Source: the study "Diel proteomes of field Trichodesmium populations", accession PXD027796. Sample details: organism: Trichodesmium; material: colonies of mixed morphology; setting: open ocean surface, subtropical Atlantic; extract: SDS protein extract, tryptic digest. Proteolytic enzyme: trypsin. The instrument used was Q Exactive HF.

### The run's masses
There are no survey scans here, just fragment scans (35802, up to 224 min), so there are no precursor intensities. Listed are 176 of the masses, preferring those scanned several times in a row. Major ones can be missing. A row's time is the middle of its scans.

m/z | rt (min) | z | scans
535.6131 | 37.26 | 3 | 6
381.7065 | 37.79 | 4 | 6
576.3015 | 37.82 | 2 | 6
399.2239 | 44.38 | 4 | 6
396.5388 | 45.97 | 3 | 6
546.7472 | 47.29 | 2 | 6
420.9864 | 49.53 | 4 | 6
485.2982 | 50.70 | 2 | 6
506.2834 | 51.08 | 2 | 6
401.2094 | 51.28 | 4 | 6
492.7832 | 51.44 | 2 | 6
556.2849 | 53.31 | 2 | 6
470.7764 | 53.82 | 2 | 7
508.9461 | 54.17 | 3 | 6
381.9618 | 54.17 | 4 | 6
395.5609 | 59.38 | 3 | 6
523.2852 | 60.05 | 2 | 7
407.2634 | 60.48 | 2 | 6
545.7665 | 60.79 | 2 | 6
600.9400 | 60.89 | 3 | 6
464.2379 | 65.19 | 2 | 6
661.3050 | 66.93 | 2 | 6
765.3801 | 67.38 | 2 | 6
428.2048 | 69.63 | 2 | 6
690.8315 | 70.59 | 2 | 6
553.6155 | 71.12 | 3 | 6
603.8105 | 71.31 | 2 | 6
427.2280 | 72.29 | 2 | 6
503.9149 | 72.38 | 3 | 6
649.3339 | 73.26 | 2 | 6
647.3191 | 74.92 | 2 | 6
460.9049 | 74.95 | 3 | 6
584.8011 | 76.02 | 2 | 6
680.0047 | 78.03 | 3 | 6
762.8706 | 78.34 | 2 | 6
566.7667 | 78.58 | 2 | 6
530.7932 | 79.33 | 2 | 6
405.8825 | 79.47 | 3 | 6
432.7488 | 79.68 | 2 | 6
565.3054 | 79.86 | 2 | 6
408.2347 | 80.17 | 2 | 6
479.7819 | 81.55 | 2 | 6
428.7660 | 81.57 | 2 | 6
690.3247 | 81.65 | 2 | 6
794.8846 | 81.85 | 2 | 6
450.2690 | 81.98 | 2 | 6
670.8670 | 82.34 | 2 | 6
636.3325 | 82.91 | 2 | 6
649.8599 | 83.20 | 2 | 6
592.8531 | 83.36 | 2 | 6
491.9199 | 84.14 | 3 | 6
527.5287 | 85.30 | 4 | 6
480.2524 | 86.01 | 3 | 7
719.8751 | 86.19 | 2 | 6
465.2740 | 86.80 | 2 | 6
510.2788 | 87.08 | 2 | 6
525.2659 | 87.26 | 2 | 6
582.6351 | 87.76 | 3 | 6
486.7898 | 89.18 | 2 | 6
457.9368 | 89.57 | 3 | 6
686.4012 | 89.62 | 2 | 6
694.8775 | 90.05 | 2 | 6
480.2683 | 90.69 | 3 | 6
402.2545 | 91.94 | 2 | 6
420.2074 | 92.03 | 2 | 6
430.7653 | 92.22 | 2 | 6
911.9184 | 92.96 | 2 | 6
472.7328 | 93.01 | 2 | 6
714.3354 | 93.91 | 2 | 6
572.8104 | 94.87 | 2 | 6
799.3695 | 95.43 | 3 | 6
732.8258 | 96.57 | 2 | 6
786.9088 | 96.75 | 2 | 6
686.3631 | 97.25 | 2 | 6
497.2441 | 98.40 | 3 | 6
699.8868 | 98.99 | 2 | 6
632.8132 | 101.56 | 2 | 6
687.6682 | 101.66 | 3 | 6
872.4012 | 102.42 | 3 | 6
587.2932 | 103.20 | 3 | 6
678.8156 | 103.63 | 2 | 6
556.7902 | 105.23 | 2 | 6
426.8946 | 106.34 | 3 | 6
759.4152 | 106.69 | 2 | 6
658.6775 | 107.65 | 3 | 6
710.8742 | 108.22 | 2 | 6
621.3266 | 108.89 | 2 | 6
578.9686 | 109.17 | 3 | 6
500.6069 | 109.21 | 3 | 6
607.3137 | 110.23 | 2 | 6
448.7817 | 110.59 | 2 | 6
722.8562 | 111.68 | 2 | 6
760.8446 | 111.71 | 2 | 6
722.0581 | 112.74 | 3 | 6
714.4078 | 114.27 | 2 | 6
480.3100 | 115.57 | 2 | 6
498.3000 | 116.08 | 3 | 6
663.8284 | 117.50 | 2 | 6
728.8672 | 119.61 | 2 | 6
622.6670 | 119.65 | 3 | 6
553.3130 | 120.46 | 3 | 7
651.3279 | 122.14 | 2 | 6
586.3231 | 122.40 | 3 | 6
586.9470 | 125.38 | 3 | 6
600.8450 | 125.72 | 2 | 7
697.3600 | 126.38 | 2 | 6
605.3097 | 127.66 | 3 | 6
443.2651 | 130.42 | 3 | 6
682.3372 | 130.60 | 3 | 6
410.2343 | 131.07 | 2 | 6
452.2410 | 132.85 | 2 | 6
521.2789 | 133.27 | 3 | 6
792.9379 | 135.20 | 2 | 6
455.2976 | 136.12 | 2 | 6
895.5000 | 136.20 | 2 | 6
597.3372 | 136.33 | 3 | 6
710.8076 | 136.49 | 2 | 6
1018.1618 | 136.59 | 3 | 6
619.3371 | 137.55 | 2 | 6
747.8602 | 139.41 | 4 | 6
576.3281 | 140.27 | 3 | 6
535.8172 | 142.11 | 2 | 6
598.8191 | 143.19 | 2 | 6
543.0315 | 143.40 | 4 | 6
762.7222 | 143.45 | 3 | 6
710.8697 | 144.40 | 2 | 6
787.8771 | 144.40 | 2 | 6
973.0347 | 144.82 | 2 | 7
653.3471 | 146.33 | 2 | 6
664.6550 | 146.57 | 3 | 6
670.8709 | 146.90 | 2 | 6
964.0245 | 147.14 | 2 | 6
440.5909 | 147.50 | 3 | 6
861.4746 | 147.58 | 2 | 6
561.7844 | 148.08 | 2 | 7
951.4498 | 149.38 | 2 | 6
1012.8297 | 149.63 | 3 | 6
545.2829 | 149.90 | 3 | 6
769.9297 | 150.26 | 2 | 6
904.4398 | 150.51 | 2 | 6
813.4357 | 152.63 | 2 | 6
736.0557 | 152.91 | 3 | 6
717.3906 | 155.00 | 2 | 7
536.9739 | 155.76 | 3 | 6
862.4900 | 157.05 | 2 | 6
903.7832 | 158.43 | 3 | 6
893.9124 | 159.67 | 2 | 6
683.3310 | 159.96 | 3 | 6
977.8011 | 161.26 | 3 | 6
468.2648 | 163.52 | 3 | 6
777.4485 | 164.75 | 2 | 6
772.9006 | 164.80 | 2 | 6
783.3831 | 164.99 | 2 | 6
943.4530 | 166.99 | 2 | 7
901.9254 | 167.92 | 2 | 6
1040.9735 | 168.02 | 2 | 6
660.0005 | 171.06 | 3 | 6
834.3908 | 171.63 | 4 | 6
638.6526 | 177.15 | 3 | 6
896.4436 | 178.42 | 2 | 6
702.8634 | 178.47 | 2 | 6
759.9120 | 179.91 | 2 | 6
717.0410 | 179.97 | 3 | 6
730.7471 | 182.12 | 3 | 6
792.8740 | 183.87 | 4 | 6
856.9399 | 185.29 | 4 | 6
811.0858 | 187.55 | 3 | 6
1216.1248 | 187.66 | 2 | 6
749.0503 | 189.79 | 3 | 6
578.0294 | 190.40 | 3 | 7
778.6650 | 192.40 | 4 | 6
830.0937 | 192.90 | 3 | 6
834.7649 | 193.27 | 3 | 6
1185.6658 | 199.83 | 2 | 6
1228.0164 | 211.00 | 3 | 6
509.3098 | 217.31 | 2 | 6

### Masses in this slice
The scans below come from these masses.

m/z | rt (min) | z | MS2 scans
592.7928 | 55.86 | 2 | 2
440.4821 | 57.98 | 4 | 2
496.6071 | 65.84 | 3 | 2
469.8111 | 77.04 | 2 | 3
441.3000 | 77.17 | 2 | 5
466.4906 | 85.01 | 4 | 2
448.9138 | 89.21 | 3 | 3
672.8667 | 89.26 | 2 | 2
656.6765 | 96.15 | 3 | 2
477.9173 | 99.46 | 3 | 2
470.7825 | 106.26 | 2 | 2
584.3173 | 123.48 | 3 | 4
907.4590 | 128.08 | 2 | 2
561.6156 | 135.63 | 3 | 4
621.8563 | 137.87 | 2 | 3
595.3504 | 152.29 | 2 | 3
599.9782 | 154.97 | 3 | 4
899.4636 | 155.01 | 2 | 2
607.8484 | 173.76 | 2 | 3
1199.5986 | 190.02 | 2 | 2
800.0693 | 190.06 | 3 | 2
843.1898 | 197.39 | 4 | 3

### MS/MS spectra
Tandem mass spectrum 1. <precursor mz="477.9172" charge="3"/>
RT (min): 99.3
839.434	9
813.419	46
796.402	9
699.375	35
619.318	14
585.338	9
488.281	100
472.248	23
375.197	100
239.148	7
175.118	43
Peptide: VRSELNNMLAER - 99%
Ion assignments: 175.118 is y1; 239.148 is b2-NH3; 375.197 is y3; 472.248 is b4; 488.281 is y4; 585.338 is b5; 619.318 is y5; 699.375 is b6; 813.419 is b7

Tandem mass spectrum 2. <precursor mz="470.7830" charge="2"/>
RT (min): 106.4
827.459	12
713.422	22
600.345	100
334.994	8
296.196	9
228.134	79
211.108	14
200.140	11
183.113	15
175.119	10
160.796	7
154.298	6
Peptide: LNLQPLSR - 30% / LNLPNTVR(+14.02) - 25%
The fragments do not clearly separate these candidates.
Ion assignments for the first candidate: 175.119 is y1; 200.140 is a2; 211.108 is b2-NH3; 228.134 is b2; 600.345 is y5

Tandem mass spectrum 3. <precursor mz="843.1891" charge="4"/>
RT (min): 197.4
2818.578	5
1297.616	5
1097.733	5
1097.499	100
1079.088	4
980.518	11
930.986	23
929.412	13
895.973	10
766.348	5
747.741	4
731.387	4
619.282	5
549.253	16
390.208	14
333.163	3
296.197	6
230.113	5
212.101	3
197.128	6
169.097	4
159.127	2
Peptide: KLIDDASKYLGEQVTQAVITVPAYFNDSQR - 90%
Ion assignments: 169.097 is internal PA; 197.128 is internal VP; 212.101 is internal TQ-H2O; 230.113 is internal TQ; 390.208 is y3; 549.253 is y9++; 619.282 is y5; 731.387 is b13++; 766.348 is y6; 929.412 is y7; 930.986 is b17++; 980.518 is b18++; 1097.499 is y9; 1297.616 is y11

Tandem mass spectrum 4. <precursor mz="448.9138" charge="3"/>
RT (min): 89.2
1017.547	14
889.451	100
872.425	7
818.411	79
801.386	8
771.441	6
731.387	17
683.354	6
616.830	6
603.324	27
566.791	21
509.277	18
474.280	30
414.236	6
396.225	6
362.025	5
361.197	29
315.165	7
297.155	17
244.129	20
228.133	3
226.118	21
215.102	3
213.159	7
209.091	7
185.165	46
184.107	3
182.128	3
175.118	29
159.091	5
Peptide: IVDKASQELWR - 99%
Ion assignments: 159.091 is immonium W; 175.118 is y1; 185.165 is a2; 213.159 is b2; 215.102 is internal VD; 244.129 is internal DK; 315.165 is internal DKA; 361.197 is y2; 414.236 is internal VDKA; 474.280 is y3; 509.277 is y8++; 566.791 is y9++; 603.324 is y4; 731.387 is y5; 801.386 is y6-NH3; 818.411 is y6; 872.425 is y7-NH3; 889.451 is y7; 1017.547 is y8

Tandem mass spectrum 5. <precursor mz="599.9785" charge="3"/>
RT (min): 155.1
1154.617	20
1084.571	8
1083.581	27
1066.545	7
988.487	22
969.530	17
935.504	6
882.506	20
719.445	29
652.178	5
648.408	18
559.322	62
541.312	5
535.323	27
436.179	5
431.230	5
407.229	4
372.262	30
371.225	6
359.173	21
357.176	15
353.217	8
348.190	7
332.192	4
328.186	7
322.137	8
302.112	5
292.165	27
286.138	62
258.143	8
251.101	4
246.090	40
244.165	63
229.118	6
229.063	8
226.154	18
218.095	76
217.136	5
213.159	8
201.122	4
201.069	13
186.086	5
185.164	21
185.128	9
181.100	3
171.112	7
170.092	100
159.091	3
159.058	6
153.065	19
Peptide: NMIDGLANSYALYKPK - 99%
Ion assignments: 171.112 is internal GL; 185.128 is internal LA; 186.086 is internal AN; 201.122 is internal ID-CO; 218.095 is a2; 226.154 is y2-H2O; 229.063 is b2-NH3; 229.118 is internal ID; 244.165 is y2; 246.090 is b2; 251.101 is internal SY; 286.138 is internal IDG; 292.165 is internal YK; 322.137 is internal SYA; 348.190 is internal YAL; 357.176 is internal DGLA; 359.173 is b3; 372.262 is y3; 436.179 is internal ANSY; 535.323 is y4; 648.408 is y5; 719.445 is y6; 882.506 is y7; 969.530 is y8; 1066.545 is y9-NH3; 1083.581 is y9; 1154.617 is y10

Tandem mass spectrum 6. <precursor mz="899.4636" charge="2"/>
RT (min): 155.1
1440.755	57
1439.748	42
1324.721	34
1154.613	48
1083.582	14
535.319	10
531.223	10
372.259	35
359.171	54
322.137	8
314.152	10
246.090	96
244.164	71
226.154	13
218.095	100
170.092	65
Same neutral mass as scan 5, at another charge and at about the same time. Recurring here: that scan's b2, b3, y2, y3, y4, y9 and y10.
Peptide: NMIDGLANSYALYKPK - 99%
Ion assignments: 218.095 is a2; 226.154 is y2-H2O; 244.164 is y2; 246.090 is b2; 322.137 is internal SYA; 359.171 is b3; 372.259 is y3; 531.223 is b5; 535.319 is y4; 1083.582 is y9; 1154.613 is y10; 1324.721 is y12; 1439.748 is y13; 1440.755 is y13 M+1

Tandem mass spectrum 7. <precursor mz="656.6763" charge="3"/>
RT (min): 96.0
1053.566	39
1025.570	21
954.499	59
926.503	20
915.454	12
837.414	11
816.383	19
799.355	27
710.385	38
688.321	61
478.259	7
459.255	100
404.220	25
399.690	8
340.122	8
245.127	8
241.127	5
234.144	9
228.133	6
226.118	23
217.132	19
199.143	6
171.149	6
Peptide: VVREPQ(+0.98)PFVVQGGDPQSK - 95%
Ion assignments: 171.149 is a2; 199.143 is b2; 217.132 is internal PF-CO; 226.118 is internal PQ; 228.133 is internal VQ; 234.144 is y2; 245.127 is internal PF; 399.690 is y8-H2O++; 404.220 is b7++; 459.255 is y4; 688.321 is y7; 710.385 is b6; 799.355 is y8-NH3; 816.383 is y8; 915.454 is y9; 926.503 is a8; 954.499 is b8; 1025.570 is a9; 1053.566 is b9

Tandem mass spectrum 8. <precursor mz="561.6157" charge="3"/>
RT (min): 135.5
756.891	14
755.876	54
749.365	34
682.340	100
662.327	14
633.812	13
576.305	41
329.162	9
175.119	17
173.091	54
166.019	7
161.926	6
Peptide: TAFPDRFVSGGIMER - 99%
Ion assignments: 173.091 is b2; 175.119 is y1; 576.305 is y10++; 633.812 is y11++; 662.327 is y6; 682.340 is y12++; 749.365 is y7; 755.876 is y13++

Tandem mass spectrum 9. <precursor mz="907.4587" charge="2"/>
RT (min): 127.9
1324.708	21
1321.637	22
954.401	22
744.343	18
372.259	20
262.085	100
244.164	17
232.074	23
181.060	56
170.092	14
Against scan 5, the neutral mass is about 15.99 Da heavier. Recurring here: scan 5's y2 and y3. Shifted by that mass: that scan's b2 to 262.085.
Peptide: NM(+15.99)IDGLANSYALYKPK - 90%
Ion assignments: 244.164 is y2; 262.085 is b2; 372.259 is y3; 1324.708 is y12

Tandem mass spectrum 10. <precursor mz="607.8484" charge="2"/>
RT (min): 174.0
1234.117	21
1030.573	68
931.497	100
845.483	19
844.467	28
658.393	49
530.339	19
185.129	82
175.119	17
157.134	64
Peptide: ALVSWNE(+14.02)IIR - 80%
Ion assignments: 157.134 is a2; 175.119 is y1; 185.129 is b2; 658.393 is y5; 844.467 is y6; 931.497 is y7; 1030.573 is y8

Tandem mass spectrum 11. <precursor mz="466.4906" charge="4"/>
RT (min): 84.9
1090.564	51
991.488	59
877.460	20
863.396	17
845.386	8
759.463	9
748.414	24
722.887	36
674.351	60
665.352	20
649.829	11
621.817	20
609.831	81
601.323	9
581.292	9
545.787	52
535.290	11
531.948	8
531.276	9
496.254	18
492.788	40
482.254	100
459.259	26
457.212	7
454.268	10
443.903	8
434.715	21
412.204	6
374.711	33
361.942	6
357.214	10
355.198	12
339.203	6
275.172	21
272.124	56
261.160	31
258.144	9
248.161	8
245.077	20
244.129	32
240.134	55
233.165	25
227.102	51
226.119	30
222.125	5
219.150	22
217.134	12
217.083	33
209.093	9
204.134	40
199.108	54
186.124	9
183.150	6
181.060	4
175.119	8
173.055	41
Peptide: DGVFPEKVNEGRPYAGK - 99%
Ion assignments: 173.055 is b2; 186.124 is y2-H2O; 199.108 is internal PE-CO; 204.134 is y2; 209.093 is internal PE-H2O; 227.102 is internal PE; 244.129 is a3; 258.144 is y3-NH3; 272.124 is b3; 275.172 is y3; 339.203 is internal EKV-H2O; 355.198 is internal PEK; 357.214 is internal EKV; 374.711 is y7++; 454.268 is internal PEKV; 457.212 is internal NEGR; 482.254 is y13+++; 496.254 is y9++; 531.276 is y14+++; 535.290 is y5; 545.787 is y10++; 601.323 is y11-NH3++; 609.831 is y11++; 665.352 is y12-H2O++; 674.351 is y12++; 722.887 is y13++; 748.414 is y7; 877.460 is y8; 991.488 is y9; 1090.564 is y10

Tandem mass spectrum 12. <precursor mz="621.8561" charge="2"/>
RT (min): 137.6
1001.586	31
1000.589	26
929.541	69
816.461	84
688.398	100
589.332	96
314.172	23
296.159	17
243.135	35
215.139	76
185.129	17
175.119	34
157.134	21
Peptide: ELALQVTEAIR - 99%
Ion assignments: 157.134 is internal LA-CO; 175.119 is y1; 185.129 is internal LA; 215.139 is a2; 243.135 is b2; 296.159 is b3-H2O; 314.172 is b3; 589.332 is y5; 688.398 is y6; 816.461 is y7; 929.541 is y8; 1000.589 is y9; 1001.586 is y9 M+1

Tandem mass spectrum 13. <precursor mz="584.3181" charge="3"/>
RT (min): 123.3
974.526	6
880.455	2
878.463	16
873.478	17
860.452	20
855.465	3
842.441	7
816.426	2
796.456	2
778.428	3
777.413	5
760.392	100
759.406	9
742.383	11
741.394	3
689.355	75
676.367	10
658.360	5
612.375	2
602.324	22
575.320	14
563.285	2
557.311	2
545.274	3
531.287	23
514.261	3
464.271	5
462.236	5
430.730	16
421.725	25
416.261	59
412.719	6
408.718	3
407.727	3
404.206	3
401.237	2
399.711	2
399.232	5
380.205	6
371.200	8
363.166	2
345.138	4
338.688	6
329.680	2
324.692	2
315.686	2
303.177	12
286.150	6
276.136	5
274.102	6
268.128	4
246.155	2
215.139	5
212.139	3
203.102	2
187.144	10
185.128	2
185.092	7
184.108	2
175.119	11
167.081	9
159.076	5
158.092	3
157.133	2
Peptide: M(+15.99)KSVLTTTIASADLGGR(+14.02) - 45%
Ion assignments: 157.133 is internal IA-CO; 159.076 is internal AS; 185.092 is internal TT-H2O; 185.128 is internal IA; 187.144 is internal LT-CO; 203.102 is internal TT; 212.139 is b2-CH4SO; 215.139 is internal LT; 246.155 is y2; 274.102 is internal SAD; 276.136 is b2; 286.150 is y3-NH3; 303.177 is y3; 329.680 is b6-H2O++; 338.688 is b6++; 345.138 is internal ASAD; 363.166 is b3; 380.205 is b7-H2O++; 399.232 is y4-NH3; 401.237 is internal SVLT; 416.261 is y4; 430.730 is b8-H2O++; 462.236 is b4; 514.261 is y5-NH3; 531.287 is y5; 557.311 is b5-H2O; 575.320 is b5; 602.324 is y6; 658.360 is b6-H2O; 676.367 is b6; 689.355 is y7; 742.383 is y8-H2O; 759.406 is b7-H2O; 760.392 is y8; 777.413 is b7; 855.465 is y9-H2O; 860.452 is b8-H2O; 873.478 is y9; 878.463 is b8; 974.526 is y10

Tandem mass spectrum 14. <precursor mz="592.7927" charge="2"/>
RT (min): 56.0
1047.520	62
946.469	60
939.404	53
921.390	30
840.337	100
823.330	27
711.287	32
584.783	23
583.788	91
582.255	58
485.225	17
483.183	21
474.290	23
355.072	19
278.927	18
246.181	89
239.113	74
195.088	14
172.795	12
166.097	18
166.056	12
Peptide: HTEDVEEVVK - 99%
Ion assignments: 239.113 is b2; 246.181 is y2; 474.290 is y4; 483.183 is b4; 582.255 is b5; 583.788 is precursor-H2O++; 711.287 is b6; 840.337 is b7; 921.390 is b8-H2O; 939.404 is b8; 946.469 is y8; 1047.520 is y9

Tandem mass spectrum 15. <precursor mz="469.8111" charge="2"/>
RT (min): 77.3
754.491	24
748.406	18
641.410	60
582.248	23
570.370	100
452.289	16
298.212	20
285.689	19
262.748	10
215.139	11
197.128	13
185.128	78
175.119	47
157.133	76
Peptide: ALLAPLK(+57.02)R - 70%
Ion assignments: 157.133 is a2; 175.119 is y1; 185.128 is b2; 285.689 is y4++; 298.212 is b3; 570.370 is y4; 641.410 is y5; 754.491 is y6

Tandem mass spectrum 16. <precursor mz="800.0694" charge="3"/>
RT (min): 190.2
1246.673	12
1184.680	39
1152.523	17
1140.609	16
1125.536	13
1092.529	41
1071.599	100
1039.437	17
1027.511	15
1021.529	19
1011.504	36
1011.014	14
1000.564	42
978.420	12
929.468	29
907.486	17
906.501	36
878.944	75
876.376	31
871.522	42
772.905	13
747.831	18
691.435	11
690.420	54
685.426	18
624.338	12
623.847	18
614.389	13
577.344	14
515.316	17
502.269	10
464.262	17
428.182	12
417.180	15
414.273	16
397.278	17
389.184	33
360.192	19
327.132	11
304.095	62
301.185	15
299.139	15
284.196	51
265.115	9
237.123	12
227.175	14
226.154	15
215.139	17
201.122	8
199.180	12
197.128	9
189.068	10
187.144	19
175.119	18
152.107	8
Peptide: LTYYTPDYIPKDTDLLAAFR + a sodium ion in place of a proton (+21.982 Da) (site open) - 90%
Ion assignments: 175.119 is y1; 187.144 is a2; 197.128 is b2-H2O; 215.139 is b2; 360.192 is b3-H2O; 428.182 is internal TYY; 464.262 is y4; 502.269 is y9-H2O++; 577.344 is y5; 623.847 is y11++; 690.420 is y6; 876.376 is b7; 878.944 is y15++; 906.501 is y8; 929.468 is y16++; 1011.014 is y17++; 1021.529 is y9; 1039.437 is b8; 1092.529 is y18++; 1152.523 is b9; 1246.673 is y11

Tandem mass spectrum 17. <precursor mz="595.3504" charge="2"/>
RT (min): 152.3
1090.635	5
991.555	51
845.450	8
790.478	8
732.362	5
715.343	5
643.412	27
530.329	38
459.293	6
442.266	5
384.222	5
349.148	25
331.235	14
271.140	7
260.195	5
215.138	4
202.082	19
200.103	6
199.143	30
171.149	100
Peptide: VVSNFIAQALK - 99%
Ion assignments: 171.149 is a2; 199.143 is b2; 200.103 is internal AQ; 202.082 is internal SN; 260.195 is y2; 271.140 is internal AQA; 331.235 is y3; 349.148 is internal SNF; 384.222 is internal IAQA; 442.266 is y4-NH3; 459.293 is y4; 530.329 is y5; 643.412 is y6; 790.478 is y7; 991.555 is y9; 1090.635 is y10

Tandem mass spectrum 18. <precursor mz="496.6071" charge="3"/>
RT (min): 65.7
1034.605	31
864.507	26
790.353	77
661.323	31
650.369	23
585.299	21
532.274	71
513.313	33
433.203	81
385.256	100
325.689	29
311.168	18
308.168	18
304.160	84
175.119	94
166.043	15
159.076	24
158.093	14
Peptide: SATGHGLTLHQPIR - 99%
Ion assignments: 158.093 is y1-NH3; 159.076 is b2; 175.119 is y1; 325.689 is y5++; 385.256 is y3; 513.313 is y4; 650.369 is y5; 864.507 is y7; 1034.605 is y9

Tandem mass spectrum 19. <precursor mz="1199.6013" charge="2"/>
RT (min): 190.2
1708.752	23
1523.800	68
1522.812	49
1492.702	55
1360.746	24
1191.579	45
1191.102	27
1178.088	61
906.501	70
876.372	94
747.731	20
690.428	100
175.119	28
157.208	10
Peptide: LTYYTPDYIPKDTDLLAAFR and a sodium ion in place of a proton (+21.982 Da), position not fixed by the fragments - 40%
Ion assignments: 175.119 is y1; 690.428 is y6; 876.372 is b7; 906.501 is y8; 1492.702 is b12; 1522.812 is y13; 1708.752 is b14

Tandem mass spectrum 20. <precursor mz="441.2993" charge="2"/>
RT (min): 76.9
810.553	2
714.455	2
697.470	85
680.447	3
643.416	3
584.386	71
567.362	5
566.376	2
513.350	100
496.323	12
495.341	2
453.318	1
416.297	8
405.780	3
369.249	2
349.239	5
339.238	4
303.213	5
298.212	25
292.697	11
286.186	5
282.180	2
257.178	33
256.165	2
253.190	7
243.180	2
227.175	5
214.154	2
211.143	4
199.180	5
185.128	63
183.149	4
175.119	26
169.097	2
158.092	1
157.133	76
Peptide: ALLAPLKR - 99%
Ion assignments: 157.133 is a2; 158.092 is y1-NH3; 169.097 is internal AP; 175.119 is y1; 183.149 is internal PL-CO; 185.128 is b2; 199.180 is internal LL-CO; 211.143 is internal PL; 227.175 is internal LL; 257.178 is y4++; 282.180 is internal LAP; 286.186 is y2-NH3; 292.697 is y5++; 298.212 is b3; 303.213 is y2; 339.238 is internal PLK; 349.239 is y6++; 369.249 is b4; 405.780 is y7++; 416.297 is y3; 495.341 is y4-H2O; 496.323 is y4-NH3; 513.350 is y4; 567.362 is y5-NH3; 584.386 is y5; 680.447 is y6-NH3; 697.470 is y6; 810.553 is y7

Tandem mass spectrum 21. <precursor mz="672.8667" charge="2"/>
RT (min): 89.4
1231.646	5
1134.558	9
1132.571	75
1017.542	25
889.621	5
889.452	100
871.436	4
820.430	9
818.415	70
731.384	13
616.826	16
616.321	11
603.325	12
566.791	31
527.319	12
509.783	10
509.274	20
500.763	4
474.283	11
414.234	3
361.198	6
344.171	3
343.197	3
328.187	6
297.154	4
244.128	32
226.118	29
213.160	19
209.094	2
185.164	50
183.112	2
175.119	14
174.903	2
The same neutral mass as scan 4, at another charge and at about the same time. Recurring here: that scan's y3, y4, y5, y6, y7, y8, y8++ and y9++.
Peptide: IVDKASQELWR - 99%
Ion assignments: 175.119 is y1; 185.164 is a2; 213.160 is b2; 244.128 is internal DK; 328.187 is b3; 343.197 is internal VDK; 344.171 is y2-NH3; 361.198 is y2; 414.234 is internal VDKA; 474.283 is y3; 500.763 is y8-NH3++; 509.274 is y8++; 527.319 is b5; 566.791 is y9++; 603.325 is y4; 616.321 is y10++; 616.826 is y10++ M+1; 731.384 is y5; 818.415 is y6; 889.452 is y7; 1017.542 is y8; 1132.571 is y9; 1231.646 is y10

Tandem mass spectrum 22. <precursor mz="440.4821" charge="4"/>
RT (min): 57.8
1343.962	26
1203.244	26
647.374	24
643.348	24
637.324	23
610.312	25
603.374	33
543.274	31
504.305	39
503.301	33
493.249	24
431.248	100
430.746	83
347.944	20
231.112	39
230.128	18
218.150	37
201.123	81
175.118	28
Peptide: unidentified

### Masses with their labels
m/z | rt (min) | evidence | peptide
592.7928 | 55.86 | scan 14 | HTEDVEEVVK
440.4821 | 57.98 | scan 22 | unlabelled
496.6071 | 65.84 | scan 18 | SATGHGLTLHQPIR
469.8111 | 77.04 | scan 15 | ALLAPLK(+57.02)R (uncertain)
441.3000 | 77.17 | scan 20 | ALLAPLKR
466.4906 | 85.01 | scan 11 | DGVFPEKVNEGRPYAGK
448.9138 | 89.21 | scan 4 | IVDKASQELWR
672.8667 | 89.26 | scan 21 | IVDKASQELWR
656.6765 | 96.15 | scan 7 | VVREPQ(+0.98)PFVVQGGDPQSK
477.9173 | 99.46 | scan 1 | VRSELNNMLAER
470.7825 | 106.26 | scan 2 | LNLQPLSR (only a guess)
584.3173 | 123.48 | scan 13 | M(+15.99)KSVLTTTIASADLGGR(+14.02) (only a guess)
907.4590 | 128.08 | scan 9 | NM(+15.99)IDGLANSYALYKPK
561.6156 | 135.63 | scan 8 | TAFPDRFVSGGIMER
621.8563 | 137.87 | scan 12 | ELALQVTEAIR
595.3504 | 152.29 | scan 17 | VVSNFIAQALK
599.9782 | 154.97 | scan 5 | NMIDGLANSYALYKPK
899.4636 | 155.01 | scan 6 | NMIDGLANSYALYKPK
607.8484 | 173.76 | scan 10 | ALVSWNE(+14.02)IIR (uncertain)
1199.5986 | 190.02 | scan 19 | LTYYTPDYIPKDTDLLAAFR, carrying a sodium ion in place of a proton (+21.982 Da) at an undetermined site (only a guess)
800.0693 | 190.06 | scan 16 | LTYYTPDYIPKDTDLLAAFR with a sodium ion in place of a proton (+21.982 Da); the site is not settled
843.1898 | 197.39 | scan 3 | KLIDDASKYLGEQVTQAVITVPAYFNDSQR